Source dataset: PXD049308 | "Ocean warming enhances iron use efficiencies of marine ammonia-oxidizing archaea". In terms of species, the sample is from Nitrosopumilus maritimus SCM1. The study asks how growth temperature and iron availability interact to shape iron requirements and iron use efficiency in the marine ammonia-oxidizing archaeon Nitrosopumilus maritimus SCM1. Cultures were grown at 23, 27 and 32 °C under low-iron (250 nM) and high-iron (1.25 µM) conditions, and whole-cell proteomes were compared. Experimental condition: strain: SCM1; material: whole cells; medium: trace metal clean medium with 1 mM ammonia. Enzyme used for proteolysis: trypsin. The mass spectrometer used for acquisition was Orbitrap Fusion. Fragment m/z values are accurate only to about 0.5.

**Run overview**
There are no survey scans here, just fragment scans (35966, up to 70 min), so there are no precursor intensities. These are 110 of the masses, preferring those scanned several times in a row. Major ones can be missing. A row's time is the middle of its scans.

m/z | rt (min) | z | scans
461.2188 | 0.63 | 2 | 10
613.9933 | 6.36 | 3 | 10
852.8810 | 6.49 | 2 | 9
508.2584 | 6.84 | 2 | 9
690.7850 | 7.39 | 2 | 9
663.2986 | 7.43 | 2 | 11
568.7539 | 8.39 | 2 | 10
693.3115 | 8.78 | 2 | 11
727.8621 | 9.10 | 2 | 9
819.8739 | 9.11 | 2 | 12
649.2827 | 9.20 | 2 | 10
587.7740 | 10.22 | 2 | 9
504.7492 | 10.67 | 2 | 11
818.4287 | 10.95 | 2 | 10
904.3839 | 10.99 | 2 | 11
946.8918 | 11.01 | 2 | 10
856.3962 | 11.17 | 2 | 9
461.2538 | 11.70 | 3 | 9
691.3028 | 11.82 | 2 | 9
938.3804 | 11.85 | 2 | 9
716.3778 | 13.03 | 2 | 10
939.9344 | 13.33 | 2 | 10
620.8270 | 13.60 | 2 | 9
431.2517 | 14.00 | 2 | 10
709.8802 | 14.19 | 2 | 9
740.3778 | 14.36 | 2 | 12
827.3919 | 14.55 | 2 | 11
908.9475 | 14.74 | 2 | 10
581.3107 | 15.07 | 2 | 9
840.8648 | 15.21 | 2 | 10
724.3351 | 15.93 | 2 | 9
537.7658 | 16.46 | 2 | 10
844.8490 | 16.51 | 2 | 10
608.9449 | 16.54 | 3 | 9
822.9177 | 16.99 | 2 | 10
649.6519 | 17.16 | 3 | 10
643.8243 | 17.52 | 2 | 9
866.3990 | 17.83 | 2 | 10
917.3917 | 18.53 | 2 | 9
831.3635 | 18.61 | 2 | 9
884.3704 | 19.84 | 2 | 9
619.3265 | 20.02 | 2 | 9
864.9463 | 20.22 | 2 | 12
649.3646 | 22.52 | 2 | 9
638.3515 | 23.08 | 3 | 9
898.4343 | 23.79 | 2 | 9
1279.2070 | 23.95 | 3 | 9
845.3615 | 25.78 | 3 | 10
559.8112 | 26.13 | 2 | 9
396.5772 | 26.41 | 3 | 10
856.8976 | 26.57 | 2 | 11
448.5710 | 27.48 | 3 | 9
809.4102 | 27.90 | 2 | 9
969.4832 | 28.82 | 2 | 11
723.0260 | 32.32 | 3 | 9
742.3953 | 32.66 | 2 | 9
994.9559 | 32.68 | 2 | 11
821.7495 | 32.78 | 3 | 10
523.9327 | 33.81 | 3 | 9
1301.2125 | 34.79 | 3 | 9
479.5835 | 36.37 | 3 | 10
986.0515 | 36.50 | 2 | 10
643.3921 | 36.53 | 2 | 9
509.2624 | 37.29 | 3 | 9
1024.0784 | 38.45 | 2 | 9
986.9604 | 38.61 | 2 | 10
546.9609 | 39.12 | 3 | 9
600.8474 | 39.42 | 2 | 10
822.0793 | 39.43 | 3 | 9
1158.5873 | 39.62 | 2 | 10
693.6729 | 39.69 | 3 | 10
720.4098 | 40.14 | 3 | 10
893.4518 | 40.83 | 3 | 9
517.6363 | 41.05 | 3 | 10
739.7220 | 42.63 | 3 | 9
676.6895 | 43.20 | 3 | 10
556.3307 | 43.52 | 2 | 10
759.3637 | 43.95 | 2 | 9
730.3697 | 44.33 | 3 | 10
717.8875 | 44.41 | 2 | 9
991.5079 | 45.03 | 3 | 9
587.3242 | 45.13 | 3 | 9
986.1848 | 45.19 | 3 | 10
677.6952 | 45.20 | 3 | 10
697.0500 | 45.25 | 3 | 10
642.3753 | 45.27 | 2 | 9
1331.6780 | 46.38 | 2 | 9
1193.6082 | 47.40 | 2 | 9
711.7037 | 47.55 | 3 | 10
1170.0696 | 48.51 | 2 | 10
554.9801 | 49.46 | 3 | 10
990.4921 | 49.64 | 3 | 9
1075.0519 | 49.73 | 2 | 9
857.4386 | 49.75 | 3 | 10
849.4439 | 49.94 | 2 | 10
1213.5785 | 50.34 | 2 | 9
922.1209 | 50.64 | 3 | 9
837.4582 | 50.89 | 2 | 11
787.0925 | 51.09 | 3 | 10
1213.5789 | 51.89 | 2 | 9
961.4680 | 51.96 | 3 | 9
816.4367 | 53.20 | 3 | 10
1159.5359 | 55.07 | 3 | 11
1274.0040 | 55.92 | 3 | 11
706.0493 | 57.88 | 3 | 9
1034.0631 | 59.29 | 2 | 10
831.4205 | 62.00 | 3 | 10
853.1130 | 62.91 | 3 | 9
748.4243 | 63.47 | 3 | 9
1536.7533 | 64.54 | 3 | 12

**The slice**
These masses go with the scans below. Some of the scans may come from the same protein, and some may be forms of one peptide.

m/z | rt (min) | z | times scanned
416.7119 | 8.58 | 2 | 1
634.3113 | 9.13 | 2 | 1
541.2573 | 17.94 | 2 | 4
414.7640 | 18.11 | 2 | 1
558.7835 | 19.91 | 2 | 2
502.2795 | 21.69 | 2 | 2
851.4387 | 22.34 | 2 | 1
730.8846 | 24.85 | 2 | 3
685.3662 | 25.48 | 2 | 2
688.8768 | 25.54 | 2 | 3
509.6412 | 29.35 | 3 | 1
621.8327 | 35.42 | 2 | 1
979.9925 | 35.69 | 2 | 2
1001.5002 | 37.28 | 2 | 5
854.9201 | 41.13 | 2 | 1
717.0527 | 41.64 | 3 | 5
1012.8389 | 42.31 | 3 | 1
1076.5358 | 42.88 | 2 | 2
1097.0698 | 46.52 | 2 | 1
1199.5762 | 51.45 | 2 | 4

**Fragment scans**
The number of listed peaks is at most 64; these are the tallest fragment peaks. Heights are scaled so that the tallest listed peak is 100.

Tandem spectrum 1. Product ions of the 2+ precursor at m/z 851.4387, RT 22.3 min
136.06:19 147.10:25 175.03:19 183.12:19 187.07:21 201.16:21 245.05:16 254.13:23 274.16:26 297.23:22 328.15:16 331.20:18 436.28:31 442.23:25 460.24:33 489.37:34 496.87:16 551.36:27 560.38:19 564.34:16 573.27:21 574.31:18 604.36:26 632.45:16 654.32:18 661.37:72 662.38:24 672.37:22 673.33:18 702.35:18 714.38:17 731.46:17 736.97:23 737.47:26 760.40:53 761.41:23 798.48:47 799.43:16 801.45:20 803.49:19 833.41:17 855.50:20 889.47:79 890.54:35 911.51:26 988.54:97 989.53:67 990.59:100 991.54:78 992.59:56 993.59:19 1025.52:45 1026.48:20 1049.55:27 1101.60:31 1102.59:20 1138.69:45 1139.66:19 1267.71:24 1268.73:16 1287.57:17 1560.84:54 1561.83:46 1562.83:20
Candidates, best first:
* VTAYELNLSC[Carbamidomethyl]PHVAK, 99%
Explained peaks: y1 at 147.10; y5 at 551.36; y7 at 798.48; y8 at 911.51; y9 at 1025.52; y10 at 1138.69; y11 at 1267.71; b2 at 201.16; b5 at 564.34; y4-H2O at 436.28; b2-H2O at 183.12; b3-H2O at 254.13; immonium Y at 136.06; y7 iso1 at 799.43; y9 iso1 at 1026.48; y10 iso1 at 1139.66; y11 iso1 at 1268.73

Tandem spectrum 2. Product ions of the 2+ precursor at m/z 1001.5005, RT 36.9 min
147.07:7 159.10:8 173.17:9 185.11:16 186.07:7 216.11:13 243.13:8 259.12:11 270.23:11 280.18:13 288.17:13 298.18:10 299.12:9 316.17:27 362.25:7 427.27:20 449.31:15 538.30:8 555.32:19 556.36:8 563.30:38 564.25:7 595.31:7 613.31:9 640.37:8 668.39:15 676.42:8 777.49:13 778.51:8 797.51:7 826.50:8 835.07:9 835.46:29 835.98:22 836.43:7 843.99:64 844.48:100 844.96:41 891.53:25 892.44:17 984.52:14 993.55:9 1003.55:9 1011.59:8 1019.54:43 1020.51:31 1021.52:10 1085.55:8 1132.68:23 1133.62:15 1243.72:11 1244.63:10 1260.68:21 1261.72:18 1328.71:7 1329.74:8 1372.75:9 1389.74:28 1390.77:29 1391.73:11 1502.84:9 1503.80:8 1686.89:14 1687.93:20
Candidates, best first:
* WEPSIEQIQNTINSNTK, 99%
Explained peaks: y1 at 147.07; y3 at 362.25; y4 at 449.31; y5 at 563.30; y6 at 676.42; y7 at 777.49; y8 at 891.53; y9 at 1019.54; y10 at 1132.68; y11 at 1260.68; y12 at 1389.74; y13 at 1502.84; y15 at 1686.89; y15++ at 843.99; b2 at 316.17; b5 at 613.31; y11-NH3 at 1243.72; y12-NH3 at 1372.75; y15-H2O++ at 835.07; b2-H2O at 298.18; b5-H2O at 595.31; a2 at 288.17; y5 iso1 at 564.25; y8 iso1 at 892.44; y9 iso1 at 1020.51; y10 iso1 at 1133.62; y11-NH3 iso1 at 1244.63; y11 iso1 at 1261.72; y12 iso1 at 1390.77; y13 iso1 at 1503.80

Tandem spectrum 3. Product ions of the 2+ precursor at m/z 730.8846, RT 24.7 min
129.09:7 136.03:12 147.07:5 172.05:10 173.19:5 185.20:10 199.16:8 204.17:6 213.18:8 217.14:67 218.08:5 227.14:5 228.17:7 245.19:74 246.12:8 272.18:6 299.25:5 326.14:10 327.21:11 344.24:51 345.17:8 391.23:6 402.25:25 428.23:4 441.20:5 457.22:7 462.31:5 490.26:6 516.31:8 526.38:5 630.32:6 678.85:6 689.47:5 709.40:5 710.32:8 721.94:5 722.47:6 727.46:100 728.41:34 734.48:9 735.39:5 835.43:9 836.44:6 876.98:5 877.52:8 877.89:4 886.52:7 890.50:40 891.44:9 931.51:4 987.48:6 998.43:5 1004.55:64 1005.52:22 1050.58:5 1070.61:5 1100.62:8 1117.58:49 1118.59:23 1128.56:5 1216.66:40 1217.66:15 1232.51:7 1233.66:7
Candidates, best first:
* MIVLNYPNNPTGK, 99%
Explained peaks: y1 at 147.07; y2 at 204.17; y4 at 402.25; y5 at 516.31; y6 at 630.32; y7 at 727.46; y8 at 890.50; y9 at 1004.55; y10 at 1117.58; y11 at 1216.66; b2 at 245.19; b3 at 344.24; b4 at 457.22; b6 at 734.48; y1-H2O at 129.09; y7-H2O at 709.40; y7-NH3 at 710.32; y9-NH3 at 987.48; y10-NH3 at 1100.62; b2-H2O at 227.14; b2-NH3 at 228.17; b3-H2O at 326.14; b3-NH3 at 327.21; a2 at 217.14; parent-H2O++ at 721.94; immonium Y at 136.03; y7 iso1 at 728.41; b6 iso1 at 735.39; y8 iso1 at 891.44; y9 iso1 at 1005.52; y10 iso1 at 1118.59; y11 iso1 at 1217.66

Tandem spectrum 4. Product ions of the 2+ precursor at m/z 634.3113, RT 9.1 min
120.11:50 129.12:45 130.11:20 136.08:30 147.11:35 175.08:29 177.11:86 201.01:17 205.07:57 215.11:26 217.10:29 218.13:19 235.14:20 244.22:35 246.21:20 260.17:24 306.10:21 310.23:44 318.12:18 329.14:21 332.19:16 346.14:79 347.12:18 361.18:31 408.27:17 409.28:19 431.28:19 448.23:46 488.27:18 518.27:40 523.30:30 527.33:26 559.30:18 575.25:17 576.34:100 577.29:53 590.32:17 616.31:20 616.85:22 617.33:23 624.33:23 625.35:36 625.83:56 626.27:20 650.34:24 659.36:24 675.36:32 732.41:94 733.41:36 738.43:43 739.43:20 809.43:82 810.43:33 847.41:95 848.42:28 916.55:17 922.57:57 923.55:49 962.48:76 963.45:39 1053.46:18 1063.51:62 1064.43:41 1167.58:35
Candidates, best first:
* C[Carbamidomethyl]GQLANSQYVK, 99%
Explained peaks: y1 at 147.11; y2 at 246.21; y3 at 409.28; y5 at 624.33; y6 at 738.43; y7 at 809.43; y8 at 922.57; b3 at 346.14; y1-H2O at 129.12; b2-NH3 at 201.01; b3-NH3 at 329.14; a3 at 318.12; a4 at 431.28; a6 at 616.31; parent-H2O++ at 625.35; immonium Y at 136.08; y6 iso1 at 739.43; y7 iso1 at 810.43

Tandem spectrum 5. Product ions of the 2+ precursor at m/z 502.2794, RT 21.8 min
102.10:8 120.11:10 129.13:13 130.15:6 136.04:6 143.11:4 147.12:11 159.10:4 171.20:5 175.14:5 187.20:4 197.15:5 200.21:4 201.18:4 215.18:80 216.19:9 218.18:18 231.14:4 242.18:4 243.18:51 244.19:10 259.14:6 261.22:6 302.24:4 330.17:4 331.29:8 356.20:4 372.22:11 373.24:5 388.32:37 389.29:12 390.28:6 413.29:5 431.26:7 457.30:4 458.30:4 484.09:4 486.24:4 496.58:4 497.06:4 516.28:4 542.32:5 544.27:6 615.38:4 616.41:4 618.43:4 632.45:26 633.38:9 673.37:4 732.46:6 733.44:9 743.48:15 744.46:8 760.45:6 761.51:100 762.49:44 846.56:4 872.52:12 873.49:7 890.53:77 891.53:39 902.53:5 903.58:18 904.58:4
Candidates, best first:
* IEEMIGLAK, 99%
Explained peaks: y1 at 147.12; y2 at 218.18; y3 at 331.29; y4 at 388.32; y6 at 632.45; y7 at 761.51; y8 at 890.53; b2 at 243.18; b3 at 372.22; b5 at 616.41; b6 at 673.37; y1-H2O at 129.13; y2-H2O at 200.21; y6-NH3 at 615.38; y7-H2O at 743.48; y8-H2O at 872.52; a2 at 215.18; y4 iso1 at 389.29; y6 iso1 at 633.38; y7 iso1 at 762.49; y8 iso1 at 891.53

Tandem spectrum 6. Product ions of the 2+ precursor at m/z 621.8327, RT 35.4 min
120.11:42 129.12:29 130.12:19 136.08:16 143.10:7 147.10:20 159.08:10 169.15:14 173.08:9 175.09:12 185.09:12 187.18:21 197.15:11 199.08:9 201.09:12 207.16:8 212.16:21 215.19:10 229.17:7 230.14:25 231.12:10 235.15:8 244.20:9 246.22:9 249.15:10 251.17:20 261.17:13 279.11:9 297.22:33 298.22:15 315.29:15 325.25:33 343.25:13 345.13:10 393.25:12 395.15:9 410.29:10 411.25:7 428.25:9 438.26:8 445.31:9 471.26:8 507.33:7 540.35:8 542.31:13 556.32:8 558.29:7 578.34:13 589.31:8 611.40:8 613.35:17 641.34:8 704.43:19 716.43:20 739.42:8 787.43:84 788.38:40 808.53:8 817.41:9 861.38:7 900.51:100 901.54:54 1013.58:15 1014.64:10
Candidates, best first:
* AGTILAC[Carbamidomethyl]YFVK, 99%
Explained peaks: y1 at 147.10; y2 at 246.22; y3 at 393.25; y4 at 556.32; y5 at 716.43; y6 at 787.43; y7 at 900.51; y8 at 1013.58; y8++ at 507.33; b2 at 129.12; b3 at 230.14; b4 at 343.25; y2-NH3 at 229.17; b3-H2O at 212.16; b4-H2O at 325.25; b5-H2O at 438.26; a4 at 315.29; immonium F at 120.11; immonium Y at 136.08; y6 iso1 at 788.38; y7 iso1 at 901.54; y8 iso1 at 1014.64

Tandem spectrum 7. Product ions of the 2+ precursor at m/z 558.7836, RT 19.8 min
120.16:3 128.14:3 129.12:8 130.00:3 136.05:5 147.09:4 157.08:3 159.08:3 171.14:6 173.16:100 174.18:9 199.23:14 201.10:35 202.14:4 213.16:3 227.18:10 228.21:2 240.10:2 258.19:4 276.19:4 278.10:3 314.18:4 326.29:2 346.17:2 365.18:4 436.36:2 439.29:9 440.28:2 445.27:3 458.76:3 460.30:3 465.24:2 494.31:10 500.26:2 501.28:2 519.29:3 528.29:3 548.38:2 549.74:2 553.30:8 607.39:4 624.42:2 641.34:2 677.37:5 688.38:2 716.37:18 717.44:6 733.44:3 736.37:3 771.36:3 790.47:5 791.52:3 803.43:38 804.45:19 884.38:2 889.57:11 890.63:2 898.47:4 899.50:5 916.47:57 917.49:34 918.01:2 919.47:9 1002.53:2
Candidates, best first:
* SILSYNYEK, 99%
Explained peaks: y1 at 147.09; y2 at 276.19; y3 at 439.29; y4 at 553.30; y5 at 716.37; y6 at 803.43; y7 at 916.47; y7++ at 458.76; b2 at 201.10; b3 at 314.18; y1-H2O at 129.12; y2-H2O at 258.19; y7-H2O at 898.47; y7-NH3 at 899.50; a2 at 173.16; immonium Y at 136.05; y3 iso1 at 440.28; y5 iso1 at 717.44; y6 iso1 at 804.45; y7 iso1 at 917.49

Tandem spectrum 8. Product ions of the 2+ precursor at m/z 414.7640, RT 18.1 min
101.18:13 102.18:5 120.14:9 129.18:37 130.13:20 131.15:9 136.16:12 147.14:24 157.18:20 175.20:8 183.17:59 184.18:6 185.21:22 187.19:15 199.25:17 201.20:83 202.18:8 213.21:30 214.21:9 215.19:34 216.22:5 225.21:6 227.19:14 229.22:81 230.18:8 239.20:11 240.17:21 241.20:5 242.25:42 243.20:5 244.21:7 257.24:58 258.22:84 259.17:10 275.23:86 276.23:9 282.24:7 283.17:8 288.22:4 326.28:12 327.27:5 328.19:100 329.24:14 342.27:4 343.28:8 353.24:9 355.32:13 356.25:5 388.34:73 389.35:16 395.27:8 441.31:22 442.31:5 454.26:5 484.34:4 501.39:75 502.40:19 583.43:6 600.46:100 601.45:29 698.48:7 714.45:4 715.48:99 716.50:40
Candidates, best first:
* LDVLIQK, 99%
Explained peaks: y1 at 147.14; y2 at 275.23; y3 at 388.34; y4 at 501.39; y5 at 600.46; y6 at 715.48; b2 at 229.22; b3 at 328.19; b4 at 441.31; y1-H2O at 129.18; y2-H2O at 257.24; y4-NH3 at 484.34; y5-NH3 at 583.43; y6-NH3 at 698.48; a2 at 201.20; y3 iso1 at 389.35; b4 iso1 at 442.31; y4 iso1 at 502.40; y5 iso1 at 601.45; y6 iso1 at 716.50

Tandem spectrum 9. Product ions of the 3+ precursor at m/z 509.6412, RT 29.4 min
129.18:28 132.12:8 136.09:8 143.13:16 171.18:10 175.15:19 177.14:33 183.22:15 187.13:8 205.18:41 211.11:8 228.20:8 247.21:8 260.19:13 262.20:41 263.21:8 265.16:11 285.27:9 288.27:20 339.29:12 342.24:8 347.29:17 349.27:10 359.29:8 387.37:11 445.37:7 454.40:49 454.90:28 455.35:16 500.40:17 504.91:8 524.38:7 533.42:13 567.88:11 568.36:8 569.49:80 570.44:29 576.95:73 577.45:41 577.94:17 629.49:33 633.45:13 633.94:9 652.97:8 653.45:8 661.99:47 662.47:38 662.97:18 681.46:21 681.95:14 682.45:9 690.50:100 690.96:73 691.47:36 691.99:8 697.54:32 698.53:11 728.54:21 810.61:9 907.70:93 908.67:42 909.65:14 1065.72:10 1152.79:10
Candidates, best first:
* FGGLSGTPIKPIALR, 99%
Explained peaks: y1 at 175.15; y2 at 288.27; y5 at 569.49; y5++ at 285.27; y6 at 697.54; y6++ at 349.27; y7 at 810.61; y8 at 907.70; y9++ at 504.91; y10 at 1065.72; y10++ at 533.42; y11 at 1152.79; y11++ at 576.95; y12++ at 633.45; y13++ at 661.99; y14++ at 690.50; b2 at 205.18; b3 at 262.20; y3-NH3 at 342.24; y10-H2O++ at 524.38; y11-H2O++ at 567.88; y13-H2O++ at 652.97; y14-H2O++ at 681.46; b2-H2O at 187.13; a2 at 177.14; a4 at 347.29; y8++ or y4-H2O at 454.40; y5 iso1 at 570.44; y6 iso1 at 698.53; y8 iso1 at 908.67

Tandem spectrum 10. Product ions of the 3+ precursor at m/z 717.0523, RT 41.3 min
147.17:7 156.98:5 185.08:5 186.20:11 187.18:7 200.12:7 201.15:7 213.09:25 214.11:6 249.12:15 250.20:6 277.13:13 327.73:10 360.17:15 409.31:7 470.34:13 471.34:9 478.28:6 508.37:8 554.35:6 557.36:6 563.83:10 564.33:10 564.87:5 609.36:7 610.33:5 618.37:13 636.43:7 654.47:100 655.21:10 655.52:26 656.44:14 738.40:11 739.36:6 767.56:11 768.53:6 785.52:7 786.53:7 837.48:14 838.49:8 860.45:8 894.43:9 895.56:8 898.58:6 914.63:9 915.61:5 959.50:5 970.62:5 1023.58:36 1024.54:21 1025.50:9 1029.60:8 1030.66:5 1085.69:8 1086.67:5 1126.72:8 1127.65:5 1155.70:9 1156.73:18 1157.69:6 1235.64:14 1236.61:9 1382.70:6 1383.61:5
Candidates, best first:
* NIIHMEVGEPDFLPPTIVK, 99%
Explained peaks: y1 at 147.17; y5 at 557.36; y6 at 654.47; y6++ at 327.73; y7 at 767.56; y8 at 914.63; y9 at 1029.60; y10 at 1126.72; y10++ at 563.83; b4 at 478.28; b5 at 609.36; b6 at 738.40; b7 at 837.48; b8 at 894.43; b9 at 1023.58; b11 at 1235.64; b11++ at 618.37; b12 at 1382.70; y6-H2O at 636.43; a2 at 200.12; y7 iso1 at 768.53; b7 iso1 at 838.49; y8 iso1 at 915.61; b9 iso1 at 1024.54; y9 iso1 at 1030.66; y10 iso1 at 1127.65; b11 iso1 at 1236.61; b12 iso1 at 1383.61

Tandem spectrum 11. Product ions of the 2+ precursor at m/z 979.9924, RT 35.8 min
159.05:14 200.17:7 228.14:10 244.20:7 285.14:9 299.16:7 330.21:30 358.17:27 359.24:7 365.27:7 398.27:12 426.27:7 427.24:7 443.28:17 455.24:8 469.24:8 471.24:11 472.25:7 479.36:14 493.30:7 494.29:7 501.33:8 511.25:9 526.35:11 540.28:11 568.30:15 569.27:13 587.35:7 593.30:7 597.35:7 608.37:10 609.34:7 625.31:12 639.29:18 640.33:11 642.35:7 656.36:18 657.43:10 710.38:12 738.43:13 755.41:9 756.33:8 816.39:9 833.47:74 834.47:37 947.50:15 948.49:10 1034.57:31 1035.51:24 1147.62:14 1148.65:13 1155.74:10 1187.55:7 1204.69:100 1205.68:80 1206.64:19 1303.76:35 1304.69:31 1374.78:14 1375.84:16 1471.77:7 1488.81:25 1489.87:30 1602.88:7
Candidates, best first:
* GGGWINAVGLSNPGAENFAK, 99%
Explained peaks: y3 at 365.27; y4 at 479.36; y5 at 608.37; y8 at 833.47; y9 at 947.50; y10 at 1034.57; y11 at 1147.62; y12 at 1204.69; y13 at 1303.76; y14 at 1374.78; y15 at 1488.81; b4 at 358.17; b5 at 471.24; b7 at 656.36; b8 at 755.41; y2-H2O at 200.17; y8-NH3 at 816.39; y12-NH3 at 1187.55; y15-NH3 at 1471.77; b6-NH3 at 568.30; b7-NH3 at 639.29; b8-NH3 at 738.43; a4 at 330.21; a5 at 443.28; immonium W at 159.05; b4 iso1 at 359.24; b7 iso1 at 657.43; y8 iso1 at 834.47; y9 iso1 at 948.49; y10 iso1 at 1035.51; y12 iso1 at 1205.68; y13 iso1 at 1304.69

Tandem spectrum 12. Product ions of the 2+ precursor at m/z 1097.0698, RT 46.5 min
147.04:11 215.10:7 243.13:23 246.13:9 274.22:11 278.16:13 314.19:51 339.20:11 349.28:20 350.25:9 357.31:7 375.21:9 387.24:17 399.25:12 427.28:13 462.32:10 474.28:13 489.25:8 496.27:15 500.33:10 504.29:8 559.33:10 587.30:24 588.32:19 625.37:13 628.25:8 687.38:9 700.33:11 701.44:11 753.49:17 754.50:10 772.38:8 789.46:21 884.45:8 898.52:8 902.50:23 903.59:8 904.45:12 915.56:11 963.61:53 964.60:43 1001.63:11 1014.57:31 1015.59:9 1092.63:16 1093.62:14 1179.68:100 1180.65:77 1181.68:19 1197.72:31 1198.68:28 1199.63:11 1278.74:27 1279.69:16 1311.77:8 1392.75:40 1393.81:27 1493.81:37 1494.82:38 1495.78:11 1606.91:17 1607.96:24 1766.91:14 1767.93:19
Candidates, best first:
* LEALC[Carbamidomethyl]LTNVSEPIQYIAMK, 99%
Explained peaks: y1 at 147.04; y2 at 278.16; y3 at 349.28; y4 at 462.32; y5 at 625.37; y6 at 753.49; y8 at 963.61; y9 at 1092.63; y10 at 1179.68; y11 at 1278.74; y12 at 1392.75; y13 at 1493.81; y14 at 1606.91; y15 at 1766.91; b2 at 243.13; b3 at 314.19; b4 at 427.28; b5 at 587.30; b6 at 700.33; b8 at 915.56; b9 at 1014.57; b8-NH3 at 898.52; a2 at 215.10; a4 at 399.25; a5 at 559.33; y6 iso1 at 754.50; b9 iso1 at 1015.59; y9 iso1 at 1093.62; y10 iso1 at 1180.65; y11 iso1 at 1279.69; y12 iso1 at 1393.81; y13 iso1 at 1494.82

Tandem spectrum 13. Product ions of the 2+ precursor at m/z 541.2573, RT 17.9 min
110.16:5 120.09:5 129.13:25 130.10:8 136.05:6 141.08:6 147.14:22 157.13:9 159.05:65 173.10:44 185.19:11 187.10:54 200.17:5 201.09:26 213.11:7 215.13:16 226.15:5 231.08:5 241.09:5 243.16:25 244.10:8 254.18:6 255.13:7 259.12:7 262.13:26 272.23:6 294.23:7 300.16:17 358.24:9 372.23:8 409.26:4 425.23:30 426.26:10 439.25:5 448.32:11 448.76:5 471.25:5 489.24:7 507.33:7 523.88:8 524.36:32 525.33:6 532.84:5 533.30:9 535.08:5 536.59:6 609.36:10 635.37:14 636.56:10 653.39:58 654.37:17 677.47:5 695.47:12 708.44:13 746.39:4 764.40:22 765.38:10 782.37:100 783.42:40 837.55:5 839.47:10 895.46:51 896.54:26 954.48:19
Candidates, best first:
* DALEEVYDK, 99%
Explained peaks: y1 at 147.14; y2 at 262.13; y3 at 425.23; y4 at 524.36; y5 at 653.39; y6 at 782.37; y7 at 895.46; y7++ at 448.32; b2 at 187.10; b3 at 300.16; y1-H2O at 129.13; y4-NH3 at 507.33; y5-H2O at 635.37; y6-H2O at 764.40; y7-H2O++ at 439.25; a2 at 159.05; a3 at 272.23; immonium Y at 136.05; y3 iso1 at 426.26; y4 iso1 at 525.33; y5 iso1 at 654.37; y6 iso1 at 783.42; y7 iso1 at 896.54

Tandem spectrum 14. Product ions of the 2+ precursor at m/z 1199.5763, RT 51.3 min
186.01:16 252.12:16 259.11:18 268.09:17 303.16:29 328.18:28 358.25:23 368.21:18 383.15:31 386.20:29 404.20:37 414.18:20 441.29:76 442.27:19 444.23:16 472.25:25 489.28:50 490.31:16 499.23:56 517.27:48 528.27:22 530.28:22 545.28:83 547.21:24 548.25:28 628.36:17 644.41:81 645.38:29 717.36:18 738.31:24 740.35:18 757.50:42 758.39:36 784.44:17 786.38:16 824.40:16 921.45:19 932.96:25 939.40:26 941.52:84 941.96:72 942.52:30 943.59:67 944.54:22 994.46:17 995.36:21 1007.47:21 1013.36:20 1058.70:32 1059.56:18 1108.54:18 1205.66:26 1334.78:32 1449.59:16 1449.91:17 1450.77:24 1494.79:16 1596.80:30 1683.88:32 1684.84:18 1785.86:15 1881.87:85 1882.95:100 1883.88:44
Candidates, best first:
* LAGSGMPTSFDEFDWIVNQGVK, 99%
Explained peaks: y3 at 303.16; y5 at 545.28; y6 at 644.41; y7 at 757.50; y8 at 943.59; y9 at 1058.70; y10 at 1205.66; y11 at 1334.78; y12 at 1449.91; y13 at 1596.80; y14 at 1683.88; y16 at 1881.87; y16++ at 941.52; y17++ at 1007.47; b5 at 386.20; b6 at 517.27; y4-NH3 at 414.18; y5-NH3 at 528.27; b5-H2O at 368.21; b6-H2O at 499.23; b9-H2O at 784.44; a5 at 358.25; a6 at 489.28; a10 at 921.45; y6 iso1 at 645.38; y8 iso1 at 944.54; y9 iso1 at 1059.56; y14 iso1 at 1684.84; y16 iso1 at 1882.95

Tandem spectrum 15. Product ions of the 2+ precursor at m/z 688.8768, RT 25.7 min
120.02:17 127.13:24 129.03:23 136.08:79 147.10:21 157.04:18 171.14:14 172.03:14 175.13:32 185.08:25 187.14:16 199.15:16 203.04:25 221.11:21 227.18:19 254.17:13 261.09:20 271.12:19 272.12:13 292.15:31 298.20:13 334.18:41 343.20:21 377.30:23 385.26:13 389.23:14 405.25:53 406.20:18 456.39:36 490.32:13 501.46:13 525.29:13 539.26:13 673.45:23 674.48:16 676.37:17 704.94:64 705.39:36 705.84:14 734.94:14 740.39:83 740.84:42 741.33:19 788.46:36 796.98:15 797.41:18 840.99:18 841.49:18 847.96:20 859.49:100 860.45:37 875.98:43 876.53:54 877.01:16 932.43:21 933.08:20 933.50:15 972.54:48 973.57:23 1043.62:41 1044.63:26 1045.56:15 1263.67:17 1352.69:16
Candidates, best first:
* IGYAIADANVIEK, 99%
Explained peaks: y1 at 147.10; y3 at 389.23; y6 at 673.45; y7 at 788.46; y8 at 859.49; y9 at 972.54; y10 at 1043.62; y12 at 1263.67; b2 at 171.14; b3 at 334.18; b4 at 405.25; y8-H2O at 841.49; a4 at 377.30; a5 at 490.32; a7 at 676.37; immonium Y at 136.08; b4 iso1 at 406.20; y8 iso1 at 860.45; y9 iso1 at 973.57; y10 iso1 at 1044.63

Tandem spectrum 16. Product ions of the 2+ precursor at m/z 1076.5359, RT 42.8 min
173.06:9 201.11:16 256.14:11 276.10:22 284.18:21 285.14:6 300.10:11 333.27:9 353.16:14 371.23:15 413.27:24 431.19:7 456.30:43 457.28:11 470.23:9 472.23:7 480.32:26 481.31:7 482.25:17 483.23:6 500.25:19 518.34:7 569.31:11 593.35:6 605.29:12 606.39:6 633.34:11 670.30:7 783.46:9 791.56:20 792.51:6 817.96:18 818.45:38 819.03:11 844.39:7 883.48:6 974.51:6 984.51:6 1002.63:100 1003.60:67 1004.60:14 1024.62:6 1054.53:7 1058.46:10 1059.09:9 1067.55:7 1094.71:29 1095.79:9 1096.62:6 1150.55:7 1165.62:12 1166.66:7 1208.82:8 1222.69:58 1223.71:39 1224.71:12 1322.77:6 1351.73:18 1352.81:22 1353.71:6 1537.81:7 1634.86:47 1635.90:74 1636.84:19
Candidates, best first:
* SLSTEPWEGYPNPTIFSVK, 99%
Explained peaks: y3 at 333.27; y4 at 480.32; y5 at 593.35; y7 at 791.56; y9 at 1002.63; y10 at 1165.62; y11 at 1222.69; y12 at 1351.73; y13 at 1537.81; y14 at 1634.86; y14++ at 817.96; b2 at 201.11; b5 at 518.34; b10 at 1150.55; y9-H2O at 984.51; b4-H2O at 371.23; b5-H2O at 500.25; b7-H2O at 783.46; a2 at 173.06; parent-H2O++ at 1067.55; y4 iso1 at 481.31; y7 iso1 at 792.51; y9 iso1 at 1003.60; y10 iso1 at 1166.66; y11 iso1 at 1223.71

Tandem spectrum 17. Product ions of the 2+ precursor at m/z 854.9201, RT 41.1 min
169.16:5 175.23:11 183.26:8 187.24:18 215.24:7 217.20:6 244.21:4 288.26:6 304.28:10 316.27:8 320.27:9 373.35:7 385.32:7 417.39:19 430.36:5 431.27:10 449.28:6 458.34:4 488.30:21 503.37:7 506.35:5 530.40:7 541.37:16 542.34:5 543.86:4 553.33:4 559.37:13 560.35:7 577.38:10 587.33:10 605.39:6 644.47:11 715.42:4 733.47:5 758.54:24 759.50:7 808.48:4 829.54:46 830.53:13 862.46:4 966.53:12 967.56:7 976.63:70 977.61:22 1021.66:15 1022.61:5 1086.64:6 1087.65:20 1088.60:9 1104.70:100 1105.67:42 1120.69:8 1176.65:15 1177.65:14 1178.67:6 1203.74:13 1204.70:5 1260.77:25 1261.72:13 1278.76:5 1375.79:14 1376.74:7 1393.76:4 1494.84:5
Candidates, best first:
* EGFDGVQFANNILER, 99%
Explained peaks: y1 at 175.23; y2 at 304.28; y3 at 417.39; y4 at 530.40; y5 at 644.47; y6 at 758.54; y7 at 829.54; y8 at 976.63; y9 at 1104.70; y10 at 1203.74; y11 at 1260.77; y12 at 1375.79; b2 at 187.24; b4 at 449.28; b5 at 506.35; b6 at 605.39; b7 at 733.47; y9-H2O at 1086.64; y9-NH3 at 1087.65; y9-H2O++ at 543.86; b2-H2O at 169.16; b3-H2O at 316.27; b4-H2O at 431.27; b5-H2O at 488.30; b6-H2O at 587.33; b7-H2O at 715.42; b8-H2O at 862.46; a6 at 577.38; y6 iso1 at 759.50; y7 iso1 at 830.53; y8 iso1 at 977.61; y9-NH3 iso1 at 1088.60; y9 iso1 at 1105.67; y10 iso1 at 1204.70; y11 iso1 at 1261.72; y12 iso1 at 1376.74

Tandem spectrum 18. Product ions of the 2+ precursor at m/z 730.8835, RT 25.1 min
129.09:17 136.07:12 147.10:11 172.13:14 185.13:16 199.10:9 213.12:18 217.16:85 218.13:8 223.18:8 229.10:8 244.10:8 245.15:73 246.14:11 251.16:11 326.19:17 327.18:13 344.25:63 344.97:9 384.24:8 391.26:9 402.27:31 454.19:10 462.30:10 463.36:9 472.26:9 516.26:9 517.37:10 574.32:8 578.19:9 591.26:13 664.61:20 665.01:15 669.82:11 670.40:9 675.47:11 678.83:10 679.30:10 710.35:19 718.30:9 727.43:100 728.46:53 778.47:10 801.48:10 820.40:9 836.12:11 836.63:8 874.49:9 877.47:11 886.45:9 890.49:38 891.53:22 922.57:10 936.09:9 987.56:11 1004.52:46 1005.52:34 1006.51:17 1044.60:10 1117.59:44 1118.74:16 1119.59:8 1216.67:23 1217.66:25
The same precursor as scan 3 and at about the same time. The peaks in common include scan 3's y1, y4, y5, y7, y8, y9, y10 and y11.
Candidates, best first:
* MIVLNYPNNPTGK, 99%
Explained peaks: y1 at 147.10; y4 at 402.27; y5 at 516.26; y7 at 727.43; y8 at 890.49; y9 at 1004.52; y10 at 1117.59; y11 at 1216.67; b2 at 245.15; b3 at 344.25; y1-H2O at 129.09; y4-H2O at 384.24; y7-NH3 at 710.35; b3-H2O at 326.19; a2 at 217.16; immonium Y at 136.07; y7 iso1 at 728.46; y8 iso1 at 891.53; y9 iso1 at 1005.52; y10 iso1 at 1118.74

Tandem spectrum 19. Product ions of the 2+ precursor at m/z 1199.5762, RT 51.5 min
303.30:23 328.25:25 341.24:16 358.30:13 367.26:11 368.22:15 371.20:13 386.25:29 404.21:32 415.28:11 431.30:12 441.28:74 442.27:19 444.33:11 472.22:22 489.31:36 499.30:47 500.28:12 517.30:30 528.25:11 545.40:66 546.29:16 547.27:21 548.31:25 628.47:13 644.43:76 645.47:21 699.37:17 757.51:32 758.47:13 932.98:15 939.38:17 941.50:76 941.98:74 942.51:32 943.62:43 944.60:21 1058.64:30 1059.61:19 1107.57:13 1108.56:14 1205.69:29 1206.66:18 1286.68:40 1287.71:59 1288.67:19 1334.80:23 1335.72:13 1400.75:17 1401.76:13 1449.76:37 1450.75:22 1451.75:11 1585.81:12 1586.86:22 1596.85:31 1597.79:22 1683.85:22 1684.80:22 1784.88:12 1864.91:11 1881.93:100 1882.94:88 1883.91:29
The same precursor as scan 14 and at about the same time. Recurring here: scan 14's y9, y10, y11, y12, y13, y14, y16 and y16++.
Candidates, best first:
* LAGSGMPTSFDEFDWIVNQGVK, 99%
Explained peaks: y3 at 303.30; y4 at 431.30; y5 at 545.40; y6 at 644.43; y7 at 757.51; y8 at 943.62; y9 at 1058.64; y10 at 1205.69; y11 at 1334.80; y12 at 1449.76; y13 at 1596.85; y14 at 1683.85; y15 at 1784.88; y16 at 1881.93; y16++ at 941.50; y20++ at 1107.57; b5 at 386.25; b6 at 517.30; y5-NH3 at 528.25; y16-NH3 at 1864.91; b5-H2O at 368.22; b6-H2O at 499.30; a5 at 358.30; a6 at 489.31; b6-H2O iso1 at 500.28; y5 iso1 at 546.29; y6 iso1 at 645.47; y7 iso1 at 758.47; y8 iso1 at 944.60; y9 iso1 at 1059.61; y10 iso1 at 1206.66; y11 iso1 at 1335.72; y12 iso1 at 1450.75; y13 iso1 at 1597.79; y14 iso1 at 1684.80; y16 iso1 at 1882.94

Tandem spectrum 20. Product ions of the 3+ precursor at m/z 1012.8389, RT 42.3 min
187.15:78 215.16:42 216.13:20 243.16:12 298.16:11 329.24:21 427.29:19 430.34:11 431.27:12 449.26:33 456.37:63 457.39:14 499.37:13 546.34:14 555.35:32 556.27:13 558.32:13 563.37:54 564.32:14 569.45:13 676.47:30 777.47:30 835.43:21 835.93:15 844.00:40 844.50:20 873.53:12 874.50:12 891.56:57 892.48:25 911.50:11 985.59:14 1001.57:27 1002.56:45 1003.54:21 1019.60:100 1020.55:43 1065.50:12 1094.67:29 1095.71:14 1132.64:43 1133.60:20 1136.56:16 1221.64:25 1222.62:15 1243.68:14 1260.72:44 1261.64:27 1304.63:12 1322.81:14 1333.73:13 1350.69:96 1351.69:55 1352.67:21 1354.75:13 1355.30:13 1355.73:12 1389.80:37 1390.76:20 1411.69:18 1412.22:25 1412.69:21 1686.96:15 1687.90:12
Against scan 2, this peptide measures about 1034.51 Da heavier. The peaks in common include that scan's y7, y8, y9, y10, y11, y12, y15 and y15++. Shifted by that mass: scan 2's b2 to 1350.69 (b11 here).
Candidates, best first:
* TINTSFENKWEPSIEQIQNTINSNTK, 99%
Explained peaks: y4 at 449.26; y5 at 563.37; y6 at 676.47; y7 at 777.47; y8 at 891.56; y9 at 1019.60; y10 at 1132.64; y11 at 1260.72; y12 at 1389.80; y15 at 1686.96; y15++ at 844.00; y22++ at 1304.63; y23++ at 1354.75; y24++ at 1411.69; b2 at 215.16; b3 at 329.24; b4 at 430.34; b10 at 1221.64; b11 at 1350.69; y4-H2O at 431.27; y5-NH3 at 546.34; y8-H2O at 873.53; y8-NH3 at 874.50; y9-NH3 at 1002.56; y11-NH3 at 1243.68; b5-H2O at 499.37; b11-NH3 at 1333.73; a2 at 187.15; y17++ or y9-H2O at 1001.57; y5 iso1 at 564.32; y8 iso1 at 892.48; y9-NH3 iso1 at 1003.54; y9 iso1 at 1020.55; y10 iso1 at 1133.60; b10 iso1 at 1222.62; y11 iso1 at 1261.64; b11 iso1 at 1351.69; y12 iso1 at 1390.76; y15 iso1 at 1687.90

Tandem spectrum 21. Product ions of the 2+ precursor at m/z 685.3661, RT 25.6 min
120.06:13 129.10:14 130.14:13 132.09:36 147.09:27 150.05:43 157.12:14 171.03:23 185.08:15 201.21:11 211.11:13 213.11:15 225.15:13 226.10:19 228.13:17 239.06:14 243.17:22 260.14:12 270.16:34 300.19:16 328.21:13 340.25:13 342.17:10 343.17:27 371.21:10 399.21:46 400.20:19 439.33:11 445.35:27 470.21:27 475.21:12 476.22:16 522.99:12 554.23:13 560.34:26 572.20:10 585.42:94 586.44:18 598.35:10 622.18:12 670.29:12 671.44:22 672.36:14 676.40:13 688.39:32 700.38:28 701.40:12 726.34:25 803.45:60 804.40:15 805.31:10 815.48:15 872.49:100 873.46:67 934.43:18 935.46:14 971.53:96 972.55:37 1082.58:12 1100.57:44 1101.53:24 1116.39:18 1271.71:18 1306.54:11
Candidates, best first:
* VGLEVGDDPELVK, 99%
Explained peaks: y1 at 147.09; y5 at 585.42; y6 at 700.38; y7 at 815.48; y8 at 872.49; y9 at 971.53; y10 at 1100.57; b2 at 157.12; b3 at 270.16; b4 at 399.21; b7 at 670.29; y2-H2O at 228.13; y10-H2O at 1082.58; a4 at 371.21; a2 or y1-H2O at 129.10; a5 or y4-H2O at 470.21; parent-H2O++ at 676.40; y5 iso1 at 586.44; y6 iso1 at 701.40; y8 iso1 at 873.46; y9 iso1 at 972.55; y10 iso1 at 1101.53

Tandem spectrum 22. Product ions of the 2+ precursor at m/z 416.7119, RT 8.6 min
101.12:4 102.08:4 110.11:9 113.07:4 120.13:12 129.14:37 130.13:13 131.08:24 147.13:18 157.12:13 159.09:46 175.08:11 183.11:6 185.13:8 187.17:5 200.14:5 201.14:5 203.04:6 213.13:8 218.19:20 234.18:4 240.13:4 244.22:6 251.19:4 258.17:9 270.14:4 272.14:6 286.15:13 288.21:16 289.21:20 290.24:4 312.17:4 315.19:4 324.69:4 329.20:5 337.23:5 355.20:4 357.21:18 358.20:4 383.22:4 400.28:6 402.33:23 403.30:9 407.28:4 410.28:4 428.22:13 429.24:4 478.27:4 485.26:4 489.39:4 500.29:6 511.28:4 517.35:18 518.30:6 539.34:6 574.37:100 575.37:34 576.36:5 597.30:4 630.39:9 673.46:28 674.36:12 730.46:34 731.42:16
Candidates, best first:
* SDINDLR, 90%
Explained peaks: y4 at 517.35; y5 at 630.39; b2 at 203.04; y1-H2O at 157.12; y4-NH3 at 500.29; b2-H2O at 185.13; y1 or a2 at 175.08; y2 or a3 at 288.21; y4 iso1 at 518.30

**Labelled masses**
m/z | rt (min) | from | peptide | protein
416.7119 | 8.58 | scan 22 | SDINDLR | Aminotransferase (A9A229)
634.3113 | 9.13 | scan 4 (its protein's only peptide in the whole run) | C[Carbamidomethyl]GQLANSQYVK | Transcriptional regulator protein-like protein (A9A3H8) (rests on one peptide)
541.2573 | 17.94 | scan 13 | DALEEVYDK | Aminotransferase (A9A229)
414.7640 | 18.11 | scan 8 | LDVLIQK | Aminotransferase (A9A229)
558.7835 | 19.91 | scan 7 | SILSYNYEK | Aminotransferase (A9A229)
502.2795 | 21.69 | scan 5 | IEEMIGLAK | pyrD
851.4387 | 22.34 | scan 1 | VTAYELNLSC[Carbamidomethyl]PHVAK | pyrD
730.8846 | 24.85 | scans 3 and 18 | MIVLNYPNNPTGK | Aminotransferase (A9A229)
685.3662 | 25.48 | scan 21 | VGLEVGDDPELVK | pyrD
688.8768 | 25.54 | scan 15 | IGYAIADANVIEK | Aminotransferase (A9A229)
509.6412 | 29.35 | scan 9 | FGGLSGTPIKPIALR | pyrD
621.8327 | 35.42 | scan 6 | AGTILAC[Carbamidomethyl]YFVK | Dual specificity protein phosphatase (A9A3V6)
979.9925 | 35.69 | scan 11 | GGGWINAVGLSNPGAENFAK | pyrD
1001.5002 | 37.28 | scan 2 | WEPSIEQIQNTINSNTK | Aminotransferase (A9A229)
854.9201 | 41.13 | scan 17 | EGFDGVQFANNILER | Aminotransferase (A9A229)
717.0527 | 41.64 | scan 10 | NIIHMEVGEPDFLPPTIVK | Aminotransferase (A9A229)
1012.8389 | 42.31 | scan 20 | TINTSFENKWEPSIEQIQNTINSNTK | Aminotransferase (A9A229)
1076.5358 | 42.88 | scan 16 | SLSTEPWEGYPNPTIFSVK | pyrD
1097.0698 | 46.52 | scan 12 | LEALC[Carbamidomethyl]LTNVSEPIQYIAMK | Aminotransferase (A9A229)
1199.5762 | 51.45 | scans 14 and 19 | LAGSGMPTSFDEFDWIVNQGVK | Dual specificity protein phosphatase (A9A3V6)

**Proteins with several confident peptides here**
- Scans 1, 5, 9, 11, 16 and 21: 6 peptides of Dihydroorotate dehydrogenase (pyrD, A9A3M4). These scans cover residues 47-85, 119-146, 210-224 and 293-301 of its 303 residues.
- Scans 2, 3, 7, 8, 10, 12, 13, 15, 17, 18, 20 and 22: 11 peptides of Aminotransferase (Nmar_0546, A9A229). These scans cover residues 2-8, 108-135, 217-255, 292-300, 318-330, 334-352, 369-375 and 399-413 of its 456 residues.
- Scans 6, 14 and 19: 2 peptides of Dual specificity protein phosphatase (Nmar_1760, A9A3V6). These scans cover residues 35-56 and 120-130 of its 169 residues.